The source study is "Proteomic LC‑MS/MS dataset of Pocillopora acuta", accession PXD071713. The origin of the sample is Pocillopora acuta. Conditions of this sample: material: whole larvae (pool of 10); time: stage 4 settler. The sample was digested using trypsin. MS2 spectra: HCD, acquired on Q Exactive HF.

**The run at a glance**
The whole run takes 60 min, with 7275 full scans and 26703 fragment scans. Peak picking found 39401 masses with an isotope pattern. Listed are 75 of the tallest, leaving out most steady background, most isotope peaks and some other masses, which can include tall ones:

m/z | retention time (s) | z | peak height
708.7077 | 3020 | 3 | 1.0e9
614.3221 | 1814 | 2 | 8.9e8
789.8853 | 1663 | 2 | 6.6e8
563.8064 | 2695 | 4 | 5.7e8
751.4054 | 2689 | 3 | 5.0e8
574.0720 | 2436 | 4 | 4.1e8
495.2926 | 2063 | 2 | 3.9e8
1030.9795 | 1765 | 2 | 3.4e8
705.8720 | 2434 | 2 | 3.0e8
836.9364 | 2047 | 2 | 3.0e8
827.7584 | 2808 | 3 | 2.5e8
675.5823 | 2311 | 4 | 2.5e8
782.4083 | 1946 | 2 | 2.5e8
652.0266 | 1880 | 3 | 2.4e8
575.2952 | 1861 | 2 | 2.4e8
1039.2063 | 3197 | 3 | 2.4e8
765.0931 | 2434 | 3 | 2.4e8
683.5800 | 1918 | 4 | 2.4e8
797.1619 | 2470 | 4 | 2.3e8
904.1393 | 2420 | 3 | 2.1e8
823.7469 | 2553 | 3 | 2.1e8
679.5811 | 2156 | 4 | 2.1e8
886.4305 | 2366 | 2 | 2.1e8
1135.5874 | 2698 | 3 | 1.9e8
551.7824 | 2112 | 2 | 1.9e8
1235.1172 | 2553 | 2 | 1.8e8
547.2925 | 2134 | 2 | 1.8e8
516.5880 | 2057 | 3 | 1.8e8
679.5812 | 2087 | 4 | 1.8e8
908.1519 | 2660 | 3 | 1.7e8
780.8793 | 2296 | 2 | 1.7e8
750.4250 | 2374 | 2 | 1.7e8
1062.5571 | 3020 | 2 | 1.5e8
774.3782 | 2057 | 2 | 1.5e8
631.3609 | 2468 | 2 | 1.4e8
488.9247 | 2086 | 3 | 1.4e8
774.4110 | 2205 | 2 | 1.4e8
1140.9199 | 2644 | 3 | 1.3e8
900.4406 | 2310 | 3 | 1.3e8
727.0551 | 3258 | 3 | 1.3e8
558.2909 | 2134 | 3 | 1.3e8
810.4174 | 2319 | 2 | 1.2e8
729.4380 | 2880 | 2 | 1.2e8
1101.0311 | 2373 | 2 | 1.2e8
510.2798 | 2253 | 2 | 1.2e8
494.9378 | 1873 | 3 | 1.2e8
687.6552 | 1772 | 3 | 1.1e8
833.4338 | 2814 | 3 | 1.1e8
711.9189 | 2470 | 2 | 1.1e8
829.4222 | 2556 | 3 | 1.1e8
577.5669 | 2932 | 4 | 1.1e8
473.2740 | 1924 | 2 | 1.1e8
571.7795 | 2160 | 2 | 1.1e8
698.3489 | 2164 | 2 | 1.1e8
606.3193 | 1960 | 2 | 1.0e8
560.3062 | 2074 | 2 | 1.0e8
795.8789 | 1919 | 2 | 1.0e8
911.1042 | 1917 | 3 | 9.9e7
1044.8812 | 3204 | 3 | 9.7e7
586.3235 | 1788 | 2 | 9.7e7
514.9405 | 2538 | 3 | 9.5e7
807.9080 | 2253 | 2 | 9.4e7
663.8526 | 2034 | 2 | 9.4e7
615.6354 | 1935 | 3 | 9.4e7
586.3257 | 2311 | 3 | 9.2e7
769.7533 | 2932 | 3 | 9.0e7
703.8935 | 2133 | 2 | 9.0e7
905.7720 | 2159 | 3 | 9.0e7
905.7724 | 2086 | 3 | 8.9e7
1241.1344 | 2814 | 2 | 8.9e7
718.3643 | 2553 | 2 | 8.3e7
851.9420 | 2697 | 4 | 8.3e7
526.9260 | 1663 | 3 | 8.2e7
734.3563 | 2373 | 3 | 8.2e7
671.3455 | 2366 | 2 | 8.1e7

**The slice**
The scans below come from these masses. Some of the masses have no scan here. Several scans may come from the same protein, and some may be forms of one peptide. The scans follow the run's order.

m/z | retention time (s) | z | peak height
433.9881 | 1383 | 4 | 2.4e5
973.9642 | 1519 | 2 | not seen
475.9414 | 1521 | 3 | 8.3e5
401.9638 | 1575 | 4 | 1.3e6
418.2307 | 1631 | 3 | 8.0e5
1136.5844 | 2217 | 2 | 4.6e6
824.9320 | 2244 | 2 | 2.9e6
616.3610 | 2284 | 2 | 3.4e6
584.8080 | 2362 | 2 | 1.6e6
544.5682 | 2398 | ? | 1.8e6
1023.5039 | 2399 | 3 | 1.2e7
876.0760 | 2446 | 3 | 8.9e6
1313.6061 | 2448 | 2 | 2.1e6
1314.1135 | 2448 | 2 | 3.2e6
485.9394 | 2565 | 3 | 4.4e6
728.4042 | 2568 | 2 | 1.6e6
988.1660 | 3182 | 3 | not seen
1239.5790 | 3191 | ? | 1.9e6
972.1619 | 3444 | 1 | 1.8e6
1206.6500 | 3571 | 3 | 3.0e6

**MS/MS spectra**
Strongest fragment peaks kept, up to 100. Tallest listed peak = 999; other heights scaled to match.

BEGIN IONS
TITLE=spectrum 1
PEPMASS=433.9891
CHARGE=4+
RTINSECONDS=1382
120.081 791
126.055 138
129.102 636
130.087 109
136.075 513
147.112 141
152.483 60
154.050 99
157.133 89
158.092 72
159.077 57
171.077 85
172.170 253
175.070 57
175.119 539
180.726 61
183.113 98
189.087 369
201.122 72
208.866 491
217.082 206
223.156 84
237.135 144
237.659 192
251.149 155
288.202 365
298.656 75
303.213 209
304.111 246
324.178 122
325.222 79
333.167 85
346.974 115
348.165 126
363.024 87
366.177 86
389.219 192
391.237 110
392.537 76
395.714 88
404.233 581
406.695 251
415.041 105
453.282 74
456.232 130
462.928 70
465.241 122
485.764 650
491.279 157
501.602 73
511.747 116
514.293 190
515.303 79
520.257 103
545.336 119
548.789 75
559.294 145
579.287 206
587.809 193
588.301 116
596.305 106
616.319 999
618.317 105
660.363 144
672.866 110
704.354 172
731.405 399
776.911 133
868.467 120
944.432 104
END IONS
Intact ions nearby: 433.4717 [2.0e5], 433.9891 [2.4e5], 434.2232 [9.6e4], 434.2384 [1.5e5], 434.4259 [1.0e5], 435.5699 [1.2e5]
Rank 1: KM(ox)LIGGFYHRPEIR
ID confidence: very high
Source protein: (S)-3-amino-2-methylpropionate transaminase (pdam_00022101, A0A3M6TBU0, Pocillopora damicornis)
Annotated peaks:
- 616.319: y10(2+)
- 120.081: imm. F
- 485.764: y7(2+)
- 404.233: y6(2+)
- 175.119: y1
- 136.075: imm. Y
- 288.202: y2
- 587.809: y9(2+)
- 389.219: b3
- 514.293: y4
- 559.294: y8(2+)
- 324.178: y7(3+)
- 672.866: y11(2+)
- 395.714: y6-NH3(2+)
- 325.222: b3-CH4SO
- 158.092: y1-NH3

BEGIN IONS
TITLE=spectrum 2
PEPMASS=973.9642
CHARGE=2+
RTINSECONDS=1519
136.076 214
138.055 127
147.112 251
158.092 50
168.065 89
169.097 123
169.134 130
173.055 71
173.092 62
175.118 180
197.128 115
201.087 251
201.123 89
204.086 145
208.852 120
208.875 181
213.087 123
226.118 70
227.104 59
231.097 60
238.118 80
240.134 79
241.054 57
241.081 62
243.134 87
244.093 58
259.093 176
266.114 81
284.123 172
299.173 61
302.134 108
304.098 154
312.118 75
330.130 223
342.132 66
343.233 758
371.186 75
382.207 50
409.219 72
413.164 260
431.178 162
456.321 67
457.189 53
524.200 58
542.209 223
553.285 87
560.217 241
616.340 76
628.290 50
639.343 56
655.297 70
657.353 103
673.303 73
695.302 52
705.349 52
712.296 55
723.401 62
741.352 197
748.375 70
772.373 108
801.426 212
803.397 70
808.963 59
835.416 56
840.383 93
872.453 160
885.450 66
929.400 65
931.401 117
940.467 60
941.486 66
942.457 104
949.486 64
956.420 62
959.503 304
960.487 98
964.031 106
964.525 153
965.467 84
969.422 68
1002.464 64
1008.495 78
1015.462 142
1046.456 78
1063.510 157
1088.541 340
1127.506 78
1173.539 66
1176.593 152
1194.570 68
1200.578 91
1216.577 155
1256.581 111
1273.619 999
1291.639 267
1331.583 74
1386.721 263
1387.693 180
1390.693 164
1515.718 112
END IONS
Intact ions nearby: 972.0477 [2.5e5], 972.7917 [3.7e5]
Rank 1: ETAEEIGQESAGQC(cam)IPVK selected as M+1
ID confidence: very high
Source protein: Dehydrogenase/reductase SDR family member 1 (pdam_00009112, A0A3M6U7Y4, Pocillopora damicornis)
Annotated peaks:
- 1273.619: y12
- 343.233: y3
- 1088.541: y10
- 959.503: y9
- 1386.721: y13
- 413.164: b4-H2O
- 147.112: y1
- 201.087: AE internal
- 560.217: b5
- 542.209: b5-H2O
- 330.130: AEE internal
- 801.426: y7
- 259.093: EE internal
- 284.123: b3-H2O
- 431.178: b4
- 872.453: y8
- 1216.577: y11
- 169.134: PV-CO internal
- 213.087: b2-H2O
- 197.128: PV internal
- 1515.718: y14
- 1256.581: y12-NH3
- 302.134: b3
- 942.457: y9-NH3
- 840.383: b8-H2O
- 243.134: EI internal
- 616.340: y5
- 312.118: AEE-H2O internal
- 673.303: b6
- 655.297: b6-H2O
- 969.422: b9-H2O
- 456.321: y4
- 941.486: y9-H2O
- 173.092: TA internal
- 241.081: EE-H2O internal
- 299.173: IGQ internal
- 231.097: b2

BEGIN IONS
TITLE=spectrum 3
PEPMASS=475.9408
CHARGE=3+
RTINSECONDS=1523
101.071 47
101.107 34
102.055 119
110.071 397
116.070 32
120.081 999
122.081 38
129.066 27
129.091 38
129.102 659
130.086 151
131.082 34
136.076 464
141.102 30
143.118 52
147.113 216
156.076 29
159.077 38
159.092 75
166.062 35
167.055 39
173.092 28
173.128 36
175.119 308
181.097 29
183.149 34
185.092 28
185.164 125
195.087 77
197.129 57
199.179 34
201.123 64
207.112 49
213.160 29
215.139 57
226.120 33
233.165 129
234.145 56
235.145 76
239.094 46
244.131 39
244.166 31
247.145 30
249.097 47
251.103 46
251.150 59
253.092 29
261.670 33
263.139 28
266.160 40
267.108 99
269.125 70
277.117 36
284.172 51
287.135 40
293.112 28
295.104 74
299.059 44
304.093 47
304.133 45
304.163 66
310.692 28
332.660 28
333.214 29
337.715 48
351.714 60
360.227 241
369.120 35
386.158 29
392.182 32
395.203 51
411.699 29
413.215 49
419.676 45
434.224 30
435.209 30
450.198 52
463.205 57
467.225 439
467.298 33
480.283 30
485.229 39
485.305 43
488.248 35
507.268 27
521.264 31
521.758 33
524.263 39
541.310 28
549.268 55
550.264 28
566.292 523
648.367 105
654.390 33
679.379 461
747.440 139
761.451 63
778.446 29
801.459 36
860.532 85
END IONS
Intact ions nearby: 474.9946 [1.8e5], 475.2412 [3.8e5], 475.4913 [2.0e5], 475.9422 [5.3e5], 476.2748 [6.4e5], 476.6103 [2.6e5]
Rank 1: KKIDYVLVYER
ID confidence: very high
Source protein: Anoctamin (pdam_00008746, A0A3M6UA15, Pocillopora damicornis)
Annotated peaks:
- 129.102: b2(2+)
- 566.292: y4
- 136.076: imm. Y
- 679.379: y5
- 467.225: y3
- 175.119: y1
- 747.440: b6
- 102.055: imm. E
- 648.367: b5
- 860.532: b7
- 304.163: y2
- 549.268: y4-NH3
- 450.198: y3-NH3
- 485.305: b4
- 287.135: y2-NH3
- 101.107: a1
- 467.298: b4-H2O
- 392.182: IDY internal
- 778.446: y6
Likely also present: FLHEHASFEFLKEHK/4 at m/z 475.49, with y1 147.113, y2 284.172, y3 413.215, y4 541.310, y5 654.390, y6 801.459

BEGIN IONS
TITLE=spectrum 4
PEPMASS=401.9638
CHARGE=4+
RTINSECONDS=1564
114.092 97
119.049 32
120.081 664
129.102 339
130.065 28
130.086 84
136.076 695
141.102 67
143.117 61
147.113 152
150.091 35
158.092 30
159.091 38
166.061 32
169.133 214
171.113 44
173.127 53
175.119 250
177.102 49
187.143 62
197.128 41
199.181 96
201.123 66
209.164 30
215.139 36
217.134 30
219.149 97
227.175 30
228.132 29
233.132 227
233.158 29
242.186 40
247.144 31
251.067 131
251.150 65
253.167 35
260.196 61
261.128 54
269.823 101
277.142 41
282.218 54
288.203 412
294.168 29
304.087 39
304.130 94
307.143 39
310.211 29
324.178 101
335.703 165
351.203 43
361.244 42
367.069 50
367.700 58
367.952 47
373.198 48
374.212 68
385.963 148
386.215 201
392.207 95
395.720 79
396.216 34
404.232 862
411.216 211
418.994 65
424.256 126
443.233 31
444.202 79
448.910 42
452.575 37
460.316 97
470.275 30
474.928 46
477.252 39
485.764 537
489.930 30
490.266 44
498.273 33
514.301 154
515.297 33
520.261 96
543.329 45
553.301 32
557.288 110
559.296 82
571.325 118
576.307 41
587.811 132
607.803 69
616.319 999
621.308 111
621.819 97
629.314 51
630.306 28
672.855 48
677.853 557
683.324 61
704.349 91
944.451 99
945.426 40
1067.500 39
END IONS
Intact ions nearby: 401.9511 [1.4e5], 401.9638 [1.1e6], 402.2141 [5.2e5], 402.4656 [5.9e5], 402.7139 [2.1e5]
Against scan 1, this peptide measures about 128.10 Da lighter. The peaks in common include that scan's y4, y6(2+), y7(2+), y7(3+), y8(2+), y9(2+), y10(2+) and y11(2+).
Rank 1: M(ox)LIGGFYHRPEIR
ID confidence: very high
Source protein: (S)-3-amino-2-methylpropionate transaminase (pdam_00022101, A0A3M6TBU0, Pocillopora damicornis)
Annotated peaks:
- 616.319: y10(2+)
- 404.232: y6(2+)
- 136.076: imm. Y
- 120.081: imm. F
- 485.764: y7(2+)
- 288.203: y2
- 175.119: y1
- 233.132: a2
- 411.216: y10(3+)
- 386.215: parent-CH4SO(4+) iso1
- 335.703: y5(2+)
- 514.301: y4
- 385.963: parent-CH4SO(4+)
- 587.811: y9(2+)
- 424.256: b5-CH4SO
- 571.325: b6-CH4SO
- 324.178: y7(3+)
- 269.823: y6(3+)
- 520.261: HRPE internal
- 199.181: LI-CO internal
- 392.207: y9(3+)
- 559.296: y8(2+)
- 395.720: y6-NH3(2+)
- 607.803: y10-NH3(2+)
- 374.212: b3
- 143.117: IG-CO internal
- 261.128: b2
- 373.198: y8(3+)
- 672.855: y11(2+)
- 171.113: IG internal
- 448.910: y11(3+)
- 197.128: b2-CH4SO
- 477.252: y7-NH3(2+)
- 227.175: LI internal
- 158.092: y1-NH3
- 310.211: b3-CH4SO
- 228.132: IGG internal
- 294.168: HR internal

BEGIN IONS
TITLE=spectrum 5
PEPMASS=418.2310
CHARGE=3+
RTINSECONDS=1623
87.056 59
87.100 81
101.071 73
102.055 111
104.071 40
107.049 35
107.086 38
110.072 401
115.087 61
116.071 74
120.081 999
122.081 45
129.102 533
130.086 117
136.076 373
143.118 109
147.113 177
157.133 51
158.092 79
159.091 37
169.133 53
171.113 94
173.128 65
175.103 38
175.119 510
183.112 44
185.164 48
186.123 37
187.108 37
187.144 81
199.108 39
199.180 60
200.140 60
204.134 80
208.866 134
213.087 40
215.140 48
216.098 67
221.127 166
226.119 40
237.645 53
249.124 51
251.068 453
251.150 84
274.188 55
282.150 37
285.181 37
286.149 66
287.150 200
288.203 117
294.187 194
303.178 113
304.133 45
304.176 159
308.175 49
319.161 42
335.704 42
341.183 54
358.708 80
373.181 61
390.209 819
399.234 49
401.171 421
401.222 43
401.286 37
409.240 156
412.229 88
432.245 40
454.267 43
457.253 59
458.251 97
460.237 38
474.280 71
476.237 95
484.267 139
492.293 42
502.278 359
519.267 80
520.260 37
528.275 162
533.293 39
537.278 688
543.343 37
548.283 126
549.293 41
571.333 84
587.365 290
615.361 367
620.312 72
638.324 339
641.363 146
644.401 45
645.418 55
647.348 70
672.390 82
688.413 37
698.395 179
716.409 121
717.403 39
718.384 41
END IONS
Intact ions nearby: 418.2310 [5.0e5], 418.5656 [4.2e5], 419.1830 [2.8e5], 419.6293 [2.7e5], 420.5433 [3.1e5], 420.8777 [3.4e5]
Rank 1: FRPTLTFSQR
ID confidence: very high
Source protein: (S)-3-amino-2-methylpropionate transaminase (pdam_00022101, A0A3M6TBU0, Pocillopora damicornis)
Annotated peaks:
- 120.081: imm. F
- 390.209: y3
- 537.278: y4
- 175.119: y1
- 615.361: b5
- 502.278: b4
- 638.324: y5
- 587.365: a5
- 287.150: b2-NH3
- 698.395: b6-H2O
- 221.127: TF-CO internal
- 304.176: b2
- 484.267: b4-H2O
- 716.409: b6
- 303.178: y2
- 171.113: PT-CO internal
- 412.229: parent-H2O(3+)
- 187.144: TL-CO internal
- 519.267: y4-H2O
- 358.708: b6(2+)
- 158.092: y1-NH3
- 101.071: imm. Q
- 620.312: y5-H2O
- 474.280: a4
- 216.098: SQ internal
- 286.149: y2-NH3
- 373.181: y3-NH3
- 249.124: TF internal
- 215.140: TL internal
- 432.245: b7(2+)
- 199.108: PT internal
- 688.413: a6

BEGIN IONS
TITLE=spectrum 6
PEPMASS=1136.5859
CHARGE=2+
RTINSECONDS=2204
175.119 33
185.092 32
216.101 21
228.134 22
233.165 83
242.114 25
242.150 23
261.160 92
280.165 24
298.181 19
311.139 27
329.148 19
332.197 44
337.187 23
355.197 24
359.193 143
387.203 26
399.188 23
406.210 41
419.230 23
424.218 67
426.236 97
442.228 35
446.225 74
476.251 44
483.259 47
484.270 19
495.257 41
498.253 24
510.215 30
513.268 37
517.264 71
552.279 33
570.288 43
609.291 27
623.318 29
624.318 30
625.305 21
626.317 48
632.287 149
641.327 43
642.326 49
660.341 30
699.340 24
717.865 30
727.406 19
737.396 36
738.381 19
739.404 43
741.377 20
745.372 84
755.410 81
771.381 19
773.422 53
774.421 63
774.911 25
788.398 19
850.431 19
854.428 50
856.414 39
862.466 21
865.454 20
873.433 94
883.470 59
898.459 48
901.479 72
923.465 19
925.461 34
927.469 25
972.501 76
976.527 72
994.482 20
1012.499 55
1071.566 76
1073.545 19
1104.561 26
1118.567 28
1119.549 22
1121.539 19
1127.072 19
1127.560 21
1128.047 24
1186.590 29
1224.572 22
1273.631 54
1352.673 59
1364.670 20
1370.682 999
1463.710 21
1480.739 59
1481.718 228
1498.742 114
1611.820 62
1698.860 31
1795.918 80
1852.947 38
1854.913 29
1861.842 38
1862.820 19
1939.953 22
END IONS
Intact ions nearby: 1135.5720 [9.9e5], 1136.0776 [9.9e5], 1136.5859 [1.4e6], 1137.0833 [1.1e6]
Rank 1: no reliable match

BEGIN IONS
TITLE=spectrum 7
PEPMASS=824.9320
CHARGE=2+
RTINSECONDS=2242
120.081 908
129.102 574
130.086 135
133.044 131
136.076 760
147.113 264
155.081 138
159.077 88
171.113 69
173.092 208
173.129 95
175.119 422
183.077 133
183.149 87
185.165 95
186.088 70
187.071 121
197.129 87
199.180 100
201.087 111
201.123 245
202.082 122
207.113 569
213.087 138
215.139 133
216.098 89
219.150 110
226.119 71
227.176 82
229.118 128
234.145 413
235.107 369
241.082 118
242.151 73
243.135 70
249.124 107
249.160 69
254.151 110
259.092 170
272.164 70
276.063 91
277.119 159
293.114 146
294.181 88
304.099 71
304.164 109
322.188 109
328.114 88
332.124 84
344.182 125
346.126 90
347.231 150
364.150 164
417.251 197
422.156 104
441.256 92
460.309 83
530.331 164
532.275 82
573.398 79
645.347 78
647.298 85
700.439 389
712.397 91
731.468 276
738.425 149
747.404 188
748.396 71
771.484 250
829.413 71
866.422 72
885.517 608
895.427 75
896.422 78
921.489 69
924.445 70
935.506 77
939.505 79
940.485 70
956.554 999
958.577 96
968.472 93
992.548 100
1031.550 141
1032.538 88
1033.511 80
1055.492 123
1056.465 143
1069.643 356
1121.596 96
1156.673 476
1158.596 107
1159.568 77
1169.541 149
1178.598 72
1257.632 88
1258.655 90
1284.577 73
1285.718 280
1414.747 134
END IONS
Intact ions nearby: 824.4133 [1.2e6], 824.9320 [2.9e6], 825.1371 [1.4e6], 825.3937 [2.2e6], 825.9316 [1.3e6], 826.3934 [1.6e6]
Rank 1: AYEESLANAGLILER
ID confidence: very high
Source protein: Anoctamin (pdam_00008746, A0A3M6UA15, Pocillopora damicornis)
Annotated peaks:
- 956.554: y9
- 136.076: imm. Y
- 885.517: y8
- 207.113: a2
- 1156.673: y11
- 175.119: y1
- 700.439: y6
- 235.107: b2
- 1069.643: y10
- 1285.718: y12
- 771.484: y7
- 417.251: y3
- 530.331: y4
- 364.150: b3
- 1414.747: y13
- 304.164: y2
- 422.156: YEE internal
- 346.126: EES internal
- 328.114: EES-H2O internal
- 242.151: AGL internal

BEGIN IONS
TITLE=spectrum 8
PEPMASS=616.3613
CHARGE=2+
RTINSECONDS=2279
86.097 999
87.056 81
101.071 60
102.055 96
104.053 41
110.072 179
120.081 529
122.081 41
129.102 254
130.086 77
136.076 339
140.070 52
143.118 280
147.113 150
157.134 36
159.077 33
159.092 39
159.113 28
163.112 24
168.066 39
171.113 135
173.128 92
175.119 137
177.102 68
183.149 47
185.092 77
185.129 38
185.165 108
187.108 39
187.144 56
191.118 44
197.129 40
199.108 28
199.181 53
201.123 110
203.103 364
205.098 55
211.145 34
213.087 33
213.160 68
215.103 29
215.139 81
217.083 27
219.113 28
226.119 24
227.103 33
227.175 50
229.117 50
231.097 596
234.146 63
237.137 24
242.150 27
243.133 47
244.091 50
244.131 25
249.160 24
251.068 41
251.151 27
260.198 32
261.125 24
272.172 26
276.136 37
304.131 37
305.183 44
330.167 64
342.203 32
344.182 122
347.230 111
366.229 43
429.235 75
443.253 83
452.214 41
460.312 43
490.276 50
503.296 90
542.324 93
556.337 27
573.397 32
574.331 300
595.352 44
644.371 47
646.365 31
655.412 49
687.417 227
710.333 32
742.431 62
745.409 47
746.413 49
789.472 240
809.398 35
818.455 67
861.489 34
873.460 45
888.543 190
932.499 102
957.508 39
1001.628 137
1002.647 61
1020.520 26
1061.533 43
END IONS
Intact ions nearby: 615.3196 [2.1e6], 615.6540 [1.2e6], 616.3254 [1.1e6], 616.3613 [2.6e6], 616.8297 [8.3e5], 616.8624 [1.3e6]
Rank 1: TEIVTDLILSK
ID confidence: very high
Source protein: Dehydrogenase/reductase SDR family member 1 (pdam_00009112, A0A3M6U7Y4, Pocillopora damicornis)
Annotated peaks:
- 86.097: imm. L/I
- 231.097: b2
- 203.103: a2
- 129.102: y1-H2O
- 789.472: y7
- 888.543: y8
- 147.113: y1
- 1001.628: y9
- 344.182: b3
- 347.230: y3
- 102.055: imm. E
- 443.253: b4
- 130.086: y1-NH3
- 429.235: IVTD internal
- 330.167: TDL internal
- 234.146: y2
- 460.312: y4
- 213.087: b2-H2O
- 342.203: EIV internal
- 573.397: y5

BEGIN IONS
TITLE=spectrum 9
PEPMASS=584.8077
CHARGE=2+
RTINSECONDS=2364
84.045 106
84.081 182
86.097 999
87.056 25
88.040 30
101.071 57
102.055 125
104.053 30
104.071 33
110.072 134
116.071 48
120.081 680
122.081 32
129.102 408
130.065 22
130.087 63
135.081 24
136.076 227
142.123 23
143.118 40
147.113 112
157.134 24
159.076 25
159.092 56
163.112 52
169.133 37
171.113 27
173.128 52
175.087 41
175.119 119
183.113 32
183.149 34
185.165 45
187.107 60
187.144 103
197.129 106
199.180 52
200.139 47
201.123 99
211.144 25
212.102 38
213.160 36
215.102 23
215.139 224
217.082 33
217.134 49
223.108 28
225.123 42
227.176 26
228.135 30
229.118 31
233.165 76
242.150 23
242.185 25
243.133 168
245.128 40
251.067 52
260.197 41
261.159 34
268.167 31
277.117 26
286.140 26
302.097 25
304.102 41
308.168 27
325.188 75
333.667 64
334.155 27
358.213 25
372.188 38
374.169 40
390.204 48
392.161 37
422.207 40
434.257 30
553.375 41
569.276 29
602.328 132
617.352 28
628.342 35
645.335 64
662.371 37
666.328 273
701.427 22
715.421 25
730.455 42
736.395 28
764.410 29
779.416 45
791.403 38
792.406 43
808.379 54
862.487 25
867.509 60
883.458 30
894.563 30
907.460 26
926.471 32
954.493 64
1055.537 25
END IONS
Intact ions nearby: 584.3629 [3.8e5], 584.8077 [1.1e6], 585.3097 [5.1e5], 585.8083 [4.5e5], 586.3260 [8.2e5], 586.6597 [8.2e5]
Rank 1: ELFLPFM(ox)QK
ID confidence: very high
Source protein: Guanine nucleotide exchange factor MSS4 (pdam_00015798, A0A3M6UBU9, Pocillopora damicornis)
Annotated peaks:
- 86.097: imm. L/I
- 120.081: imm. F
- 129.102: y1-H2O
- 666.328: y5
- 215.139: a2
- 84.081: imm. K-NH3
- 243.133: b2
- 602.328: y5-CH4SO
- 102.055: a1
- 147.113: y1
- 84.045: imm. E-H2O
- 233.165: LF-CO internal
- 333.667: y5(2+)
- 130.087: y1-NH3
- 101.071: imm. Q
- 217.134: PF-CO internal
- 390.204: b3
- 779.416: y6
- 225.123: b2-H2O
- 245.128: PF internal
- 422.207: y3
- 372.188: b3-H2O
- 392.161: PFM(ox) internal
- 261.159: LF internal
- 183.149: LP-CO internal
- 926.471: y7
- 104.053: imm. M
- 569.276: y4
- 358.213: FLP internal
- 211.144: LP internal
- 862.487: y7-CH4SO

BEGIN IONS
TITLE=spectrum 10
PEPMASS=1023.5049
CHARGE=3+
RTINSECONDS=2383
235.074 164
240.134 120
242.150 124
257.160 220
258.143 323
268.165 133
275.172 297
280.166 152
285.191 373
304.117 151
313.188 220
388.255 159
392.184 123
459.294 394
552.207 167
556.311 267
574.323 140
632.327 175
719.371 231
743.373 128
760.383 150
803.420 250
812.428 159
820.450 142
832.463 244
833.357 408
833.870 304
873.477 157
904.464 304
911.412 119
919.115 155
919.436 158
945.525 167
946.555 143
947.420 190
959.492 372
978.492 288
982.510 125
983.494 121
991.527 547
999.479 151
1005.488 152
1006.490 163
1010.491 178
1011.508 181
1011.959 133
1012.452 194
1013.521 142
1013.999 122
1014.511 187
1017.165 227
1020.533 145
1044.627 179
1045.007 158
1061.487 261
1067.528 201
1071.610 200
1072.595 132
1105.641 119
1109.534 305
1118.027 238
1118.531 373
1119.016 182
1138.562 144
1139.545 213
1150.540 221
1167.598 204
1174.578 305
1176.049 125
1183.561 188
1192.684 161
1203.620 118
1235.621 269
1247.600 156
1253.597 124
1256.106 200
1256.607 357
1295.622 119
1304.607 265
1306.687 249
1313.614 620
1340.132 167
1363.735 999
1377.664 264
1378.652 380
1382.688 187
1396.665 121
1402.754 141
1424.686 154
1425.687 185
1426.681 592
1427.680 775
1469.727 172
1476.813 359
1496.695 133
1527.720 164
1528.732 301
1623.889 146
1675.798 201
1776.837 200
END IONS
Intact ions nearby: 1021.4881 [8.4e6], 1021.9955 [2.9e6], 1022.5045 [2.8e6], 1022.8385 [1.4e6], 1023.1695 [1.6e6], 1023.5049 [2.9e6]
Rank 1: AAGLKDYLLVELDERDDGDEFQDALQK selected as M+2
ID confidence: very high
Source protein: Glutaredoxin-2, mitochondrial (pdam_00015247, A0A3M6UI22, Pocillopora damicornis)
Annotated peaks:
- 1313.614: y22(2+)
- 459.294: y4
- 285.191: a4
- 1118.531: y19(2+) iso1
- 1256.607: y21(2+) iso1
- 258.143: y2-NH3
- 1109.534: b20(2+)
- 1174.578: y20(2+)
- 275.172: y2
- 978.492: y8
- 556.311: b6
- 1304.607: b23(2+)
- 1377.664: y23(2+)
- 1061.487: y18(2+)
- 832.463: b8
- 1118.027: y19(2+)
- 719.371: b7
- 1017.165: parent-NH3(3+)
- 1150.540: y10
- 313.188: b4
- 257.160: y2-H2O
- 1256.106: y21(2+)
- 947.420: y16(2+)
- 1425.687: y24-NH3(2+)
- 1044.627: b10
- 1340.132: b24(2+)
- 945.525: b9
- 388.255: y3
- 1045.007: b19(2+)
- 1247.600: y21-NH3(2+)
- 574.323: y5
- 1011.959: y17(2+)
- 242.150: AGL internal
- 392.184: DYL internal
- 1396.665: b25(2+)
- 1295.622: b23-H2O(2+)

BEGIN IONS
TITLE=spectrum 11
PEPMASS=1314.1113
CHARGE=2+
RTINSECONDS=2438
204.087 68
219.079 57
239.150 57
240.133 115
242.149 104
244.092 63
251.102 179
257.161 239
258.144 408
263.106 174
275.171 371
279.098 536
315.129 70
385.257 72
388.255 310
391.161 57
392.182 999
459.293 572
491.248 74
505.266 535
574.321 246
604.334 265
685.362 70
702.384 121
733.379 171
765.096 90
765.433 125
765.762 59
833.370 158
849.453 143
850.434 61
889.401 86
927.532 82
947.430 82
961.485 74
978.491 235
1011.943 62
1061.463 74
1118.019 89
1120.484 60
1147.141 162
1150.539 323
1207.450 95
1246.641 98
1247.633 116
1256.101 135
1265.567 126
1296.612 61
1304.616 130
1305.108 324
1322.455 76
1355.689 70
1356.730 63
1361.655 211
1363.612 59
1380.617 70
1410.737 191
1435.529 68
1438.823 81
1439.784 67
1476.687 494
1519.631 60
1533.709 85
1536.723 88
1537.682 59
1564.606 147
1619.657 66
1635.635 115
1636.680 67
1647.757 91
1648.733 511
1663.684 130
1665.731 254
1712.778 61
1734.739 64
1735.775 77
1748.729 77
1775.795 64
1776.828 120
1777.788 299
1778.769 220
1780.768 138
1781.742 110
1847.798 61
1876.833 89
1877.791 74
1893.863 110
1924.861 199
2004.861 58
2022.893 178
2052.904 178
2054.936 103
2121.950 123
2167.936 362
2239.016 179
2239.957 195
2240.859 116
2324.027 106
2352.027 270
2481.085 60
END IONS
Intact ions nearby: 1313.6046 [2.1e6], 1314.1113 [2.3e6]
Rank 1: DYLLVELDERDDGDEFQDALQK selected as M+1
ID confidence: very high
Source protein: Glutaredoxin-2, mitochondrial (pdam_00015247, A0A3M6UI22, Pocillopora damicornis)
Annotated peaks:
- 392.182: b3
- 459.293: y4
- 279.098: b2
- 505.266: b4
- 1648.733: b14
- 1476.687: b12
- 258.144: y2-NH3
- 275.171: y2
- 2167.936: b18
- 1305.108: parent-NH3(2+)
- 1150.539: y10
- 388.255: y3
- 1777.788: b15
- 2352.027: b20
- 604.334: b5
- 1665.731: y14
- 574.321: y5
- 257.161: y2-H2O
- 978.491: y8
- 1361.655: b11
- 1924.861: b16
- 251.102: a2
- 2022.893: y17
- 2052.904: b17
- 733.379: b6
- 833.370: y14(2+)
- 849.453: y7
- 1780.768: y15
- 1256.101: y21(2+)
- 1304.616: parent-H2O(2+)
- 1265.567: y11
- 2121.950: y18
- 702.384: y6
- 1247.633: b10 iso1
- 1893.863: y16
- 242.149: LQ internal
- 1246.641: b10
- 1876.833: y16-NH3
- 1118.019: y19(2+)
- 889.401: b15(2+)
- 1533.709: b13
- 947.430: y16(2+)
- 961.485: b8
- 315.129: QDA internal
- 685.362: y6-NH3
- 244.092: QD internal
- 1011.943: y17(2+)
- 2004.861: y17-H2O
- 391.161: FQD internal

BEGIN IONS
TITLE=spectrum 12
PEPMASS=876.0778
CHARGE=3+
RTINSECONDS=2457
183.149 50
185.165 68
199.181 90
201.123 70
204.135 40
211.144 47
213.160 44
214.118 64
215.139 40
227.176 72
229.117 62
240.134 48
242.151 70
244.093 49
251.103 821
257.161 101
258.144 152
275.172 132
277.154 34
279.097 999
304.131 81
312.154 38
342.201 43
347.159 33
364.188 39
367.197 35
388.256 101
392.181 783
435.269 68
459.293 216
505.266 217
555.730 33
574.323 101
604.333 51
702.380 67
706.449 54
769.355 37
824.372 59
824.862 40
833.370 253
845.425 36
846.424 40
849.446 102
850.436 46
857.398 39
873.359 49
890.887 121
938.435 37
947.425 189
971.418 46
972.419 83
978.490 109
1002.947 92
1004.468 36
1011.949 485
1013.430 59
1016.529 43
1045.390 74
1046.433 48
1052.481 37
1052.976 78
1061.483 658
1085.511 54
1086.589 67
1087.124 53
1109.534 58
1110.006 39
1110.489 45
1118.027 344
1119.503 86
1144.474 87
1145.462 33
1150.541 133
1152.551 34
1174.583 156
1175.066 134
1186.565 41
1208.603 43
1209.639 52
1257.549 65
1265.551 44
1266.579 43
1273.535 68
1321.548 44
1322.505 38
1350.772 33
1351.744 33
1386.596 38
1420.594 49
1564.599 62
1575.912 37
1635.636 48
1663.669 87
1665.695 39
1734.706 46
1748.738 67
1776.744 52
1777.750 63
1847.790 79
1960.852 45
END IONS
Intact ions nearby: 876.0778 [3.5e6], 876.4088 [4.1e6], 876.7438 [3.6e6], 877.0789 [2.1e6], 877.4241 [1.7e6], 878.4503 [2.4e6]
Rank 1: DYLLVELDERDDGDEFQDALQK
ID confidence: very high
Source protein: Glutaredoxin-2, mitochondrial (pdam_00015247, A0A3M6UI22, Pocillopora damicornis)
Annotated peaks:
- 279.097: b2
- 251.103: a2
- 392.181: b3
- 1061.483: y18(2+)
- 1011.949: y17(2+)
- 1118.027: y19(2+)
- 833.370: y14(2+)
- 505.266: b4
- 459.293: y4
- 947.425: y16(2+)
- 258.144: y2-NH3
- 1150.541: y10
- 275.172: y2
- 890.887: y15(2+)
- 978.490: y8
- 849.446: y7
- 388.256: y3
- 257.161: y2-H2O
- 574.323: y5
- 1002.947: y17-H2O(2+)
- 199.181: LL-CO internal
- 1052.976: y18-NH3(2+)
- 227.176: LL internal
- 201.123: VE-CO internal
- 242.151: LQ internal
- 185.165: LV-CO internal
- 702.380: y6
- 229.117: VE internal
- 824.372: y14-H2O(2+)
- 604.333: b5
- 244.093: QD internal
- 213.160: LV internal
- 1265.551: y11
- 342.201: LVE internal
- 824.862: b14(2+)
- 364.188: a3
- 1052.481: y18-H2O(2+)
- 277.154: YL internal

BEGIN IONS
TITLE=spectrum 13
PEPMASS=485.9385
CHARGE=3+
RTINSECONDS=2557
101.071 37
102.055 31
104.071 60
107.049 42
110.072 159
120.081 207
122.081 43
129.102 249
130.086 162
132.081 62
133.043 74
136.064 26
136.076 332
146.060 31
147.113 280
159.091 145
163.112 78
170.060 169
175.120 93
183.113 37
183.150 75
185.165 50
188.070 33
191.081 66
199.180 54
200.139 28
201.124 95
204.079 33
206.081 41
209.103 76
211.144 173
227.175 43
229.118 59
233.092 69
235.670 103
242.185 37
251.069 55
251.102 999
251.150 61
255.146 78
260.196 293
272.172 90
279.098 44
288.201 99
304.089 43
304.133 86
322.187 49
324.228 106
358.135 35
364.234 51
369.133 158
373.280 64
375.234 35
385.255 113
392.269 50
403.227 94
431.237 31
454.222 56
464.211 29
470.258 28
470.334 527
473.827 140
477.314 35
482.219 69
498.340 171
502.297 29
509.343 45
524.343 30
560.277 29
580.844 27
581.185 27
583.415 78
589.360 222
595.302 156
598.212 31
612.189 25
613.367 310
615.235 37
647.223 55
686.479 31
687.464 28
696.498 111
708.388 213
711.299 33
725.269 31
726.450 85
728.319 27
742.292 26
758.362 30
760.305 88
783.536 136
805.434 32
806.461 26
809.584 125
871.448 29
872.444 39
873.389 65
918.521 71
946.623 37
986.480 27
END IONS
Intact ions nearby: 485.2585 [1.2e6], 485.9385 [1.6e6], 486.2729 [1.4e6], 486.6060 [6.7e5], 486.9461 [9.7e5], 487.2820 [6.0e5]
Rank 1: DYC(cam)AHLLIPLLK
ID confidence: very high
Source protein: NADH dehydrogenase [ubiquinone] 1 beta subcomplex subunit 7 (pdam_00017697, A0A3M6TXT2, Pocillopora damicornis)
Annotated peaks:
- 251.102: a2
- 470.334: y4
- 136.076: imm. Y
- 260.196: y2
- 147.113: y1
- 129.102: y1-H2O
- 589.360: y10(2+)
- 211.144: IP internal
- 130.086: y1-NH3
- 110.072: imm. H
- 369.133: C(cam)AH internal
- 473.827: y8(2+)
- 809.584: y7
- 696.498: y6
- 324.228: LIP internal
- 235.670: y4(2+)
- 760.305: b6
- 583.415: y5
- 209.103: AH internal
- 183.150: IP-CO internal
- 133.043: imm. C(cam)
- 482.219: C(cam)AHL internal
- 873.389: b7
- 373.280: y3
- 251.150: HL internal
- 647.223: b5
- 199.180: LL-CO internal
- 364.234: HLL internal
- 322.187: AHL internal
- 509.343: y9(2+)
- 279.098: b2
- 227.175: LL internal
- 242.185: y2-H2O
- 477.314: HLLI internal
- 580.844: y10-NH3(2+)
- 986.480: b8
- 742.292: b6-H2O
Likely also present: NDQGEALLDILPR/3 at m/z 485.26, with y1 175.120, y2 272.172, b3 358.135, y3 385.255, y4 498.340, y5 613.367, b6 615.235, y6 726.450, b7 728.319

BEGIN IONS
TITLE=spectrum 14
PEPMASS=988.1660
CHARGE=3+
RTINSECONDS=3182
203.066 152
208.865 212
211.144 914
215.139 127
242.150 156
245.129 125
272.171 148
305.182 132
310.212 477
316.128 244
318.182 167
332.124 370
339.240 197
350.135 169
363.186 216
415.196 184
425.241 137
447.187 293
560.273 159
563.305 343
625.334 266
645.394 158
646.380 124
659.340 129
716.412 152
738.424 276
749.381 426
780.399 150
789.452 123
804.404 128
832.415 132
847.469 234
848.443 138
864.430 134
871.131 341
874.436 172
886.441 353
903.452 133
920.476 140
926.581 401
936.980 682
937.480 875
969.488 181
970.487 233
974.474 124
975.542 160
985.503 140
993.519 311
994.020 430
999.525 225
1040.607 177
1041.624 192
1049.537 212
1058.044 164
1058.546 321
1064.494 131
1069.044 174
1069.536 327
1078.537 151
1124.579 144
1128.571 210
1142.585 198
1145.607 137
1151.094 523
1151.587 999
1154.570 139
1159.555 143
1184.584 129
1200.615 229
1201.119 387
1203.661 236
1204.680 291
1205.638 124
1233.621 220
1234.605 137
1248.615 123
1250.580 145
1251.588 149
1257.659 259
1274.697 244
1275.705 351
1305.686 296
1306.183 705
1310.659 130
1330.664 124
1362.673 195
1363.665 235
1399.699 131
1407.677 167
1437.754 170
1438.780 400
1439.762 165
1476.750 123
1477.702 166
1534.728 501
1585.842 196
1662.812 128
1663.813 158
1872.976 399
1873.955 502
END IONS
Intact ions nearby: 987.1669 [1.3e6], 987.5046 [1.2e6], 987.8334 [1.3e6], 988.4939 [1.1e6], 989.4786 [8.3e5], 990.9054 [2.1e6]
Rank 1: no peptide assigned

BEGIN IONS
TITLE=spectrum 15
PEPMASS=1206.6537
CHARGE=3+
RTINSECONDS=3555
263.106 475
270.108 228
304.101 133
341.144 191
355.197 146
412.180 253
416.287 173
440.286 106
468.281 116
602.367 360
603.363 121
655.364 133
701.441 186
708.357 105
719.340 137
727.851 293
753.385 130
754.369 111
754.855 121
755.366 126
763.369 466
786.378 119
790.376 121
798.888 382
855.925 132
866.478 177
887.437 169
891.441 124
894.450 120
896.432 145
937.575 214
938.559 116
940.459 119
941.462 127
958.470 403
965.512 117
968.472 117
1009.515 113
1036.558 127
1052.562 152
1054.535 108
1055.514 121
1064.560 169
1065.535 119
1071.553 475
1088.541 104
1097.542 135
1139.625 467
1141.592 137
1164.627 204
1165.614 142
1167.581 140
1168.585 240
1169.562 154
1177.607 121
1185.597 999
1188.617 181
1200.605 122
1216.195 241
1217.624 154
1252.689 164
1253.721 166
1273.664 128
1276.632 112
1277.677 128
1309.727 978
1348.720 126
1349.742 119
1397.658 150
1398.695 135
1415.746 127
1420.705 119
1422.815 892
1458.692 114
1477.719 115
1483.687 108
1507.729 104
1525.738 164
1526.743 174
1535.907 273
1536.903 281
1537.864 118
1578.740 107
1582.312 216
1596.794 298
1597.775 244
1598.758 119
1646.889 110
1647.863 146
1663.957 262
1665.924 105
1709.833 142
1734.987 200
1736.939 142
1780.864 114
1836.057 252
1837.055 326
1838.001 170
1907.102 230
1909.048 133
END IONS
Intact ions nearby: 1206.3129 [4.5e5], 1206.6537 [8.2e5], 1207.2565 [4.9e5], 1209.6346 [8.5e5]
Rank 1: unassigned
Some peaks fit a peptide that may have been co-isolated: LPSGLGC(cam)TTALNPDGAALATAQILGLSDHVVWGIVK/3 at m/z 1205.98, with b4 355.197, y4 416.287, b5 468.281, y5 602.367, b8 786.378, b10 958.470, b11 1071.553, y10 1139.625, b12 1185.597, y12 1309.727, y13 1422.815, b16 1525.738, y15 1663.957, y16 1734.987

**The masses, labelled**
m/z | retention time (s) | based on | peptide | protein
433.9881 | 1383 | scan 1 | KM(ox)LIGGFYHRPEIR | (S)-3-amino-2-methylpropionate transaminase (A0A3M6TBU0)
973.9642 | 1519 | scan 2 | ETAEEIGQESAGQC(cam)IPVK selected as M+1 | Dehydrogenase/reductase SDR family member 1 (A0A3M6U7Y4)
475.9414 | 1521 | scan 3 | KKIDYVLVYER | Anoctamin (A0A3M6UA15)
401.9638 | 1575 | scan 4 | M(ox)LIGGFYHRPEIR | (S)-3-amino-2-methylpropionate transaminase (A0A3M6TBU0)
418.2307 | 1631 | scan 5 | FRPTLTFSQR | (S)-3-amino-2-methylpropionate transaminase (A0A3M6TBU0)
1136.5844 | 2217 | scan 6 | unassigned | -
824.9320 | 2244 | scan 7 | AYEESLANAGLILER | Anoctamin (A0A3M6UA15)
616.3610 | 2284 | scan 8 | TEIVTDLILSK | Dehydrogenase/reductase SDR family member 1 (A0A3M6U7Y4)
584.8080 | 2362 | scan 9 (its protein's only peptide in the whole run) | ELFLPFM(ox)QK | Guanine nucleotide exchange factor MSS4 (A0A3M6UBU9) (rests on one peptide)
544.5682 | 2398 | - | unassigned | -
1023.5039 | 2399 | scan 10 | AAGLKDYLLVELDERDDGDEFQDALQK selected as M+2 | Glutaredoxin-2, mitochondrial (A0A3M6UI22)
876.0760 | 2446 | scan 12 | DYLLVELDERDDGDEFQDALQK | Glutaredoxin-2, mitochondrial (A0A3M6UI22)
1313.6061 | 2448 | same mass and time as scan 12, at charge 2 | DYLLVELDERDDGDEFQDALQK | Glutaredoxin-2, mitochondrial (A0A3M6UI22)
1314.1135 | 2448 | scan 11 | DYLLVELDERDDGDEFQDALQK selected as M+1 | Glutaredoxin-2, mitochondrial (A0A3M6UI22)
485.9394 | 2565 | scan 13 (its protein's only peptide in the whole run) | DYC(cam)AHLLIPLLK | NADH dehydrogenase [ubiquinone] 1 beta subcomplex subunit 7 (A0A3M6TXT2) (rests on one peptide)
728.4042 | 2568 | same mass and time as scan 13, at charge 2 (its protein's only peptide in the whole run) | DYC(cam)AHLLIPLLK | NADH dehydrogenase [ubiquinone] 1 beta subcomplex subunit 7 (A0A3M6TXT2) (rests on one peptide)
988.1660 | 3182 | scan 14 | unassigned | -
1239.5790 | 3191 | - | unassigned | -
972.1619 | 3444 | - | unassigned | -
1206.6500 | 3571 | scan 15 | unassigned | -

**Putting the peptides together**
- Scans 1, 4 and 5: 3 peptides of (S)-3-amino-2-methylpropionate transaminase (pdam_00022101, A0A3M6TBU0, Pocillopora damicornis). These scans cover residues 360-373 and 477-486 of its 503 residues.
- Scans 2 and 8: 2 peptides of Dehydrogenase/reductase SDR family member 1 (pdam_00009112, A0A3M6U7Y4, Pocillopora damicornis). These scans cover residues 40-57 and 193-203 of its 305 residues.
- Scans 3 and 7: 2 peptides of Anoctamin (pdam_00008746, A0A3M6UA15, Pocillopora damicornis). These scans cover residues 1963-1973 and 1997-2011 of its 4688 residues.
- Scans 10, 11 and 12: 2 peptides of Glutaredoxin-2, mitochondrial (pdam_00015247, A0A3M6UI22, Pocillopora damicornis). These scans cover residues 69-95 of its 137 residues.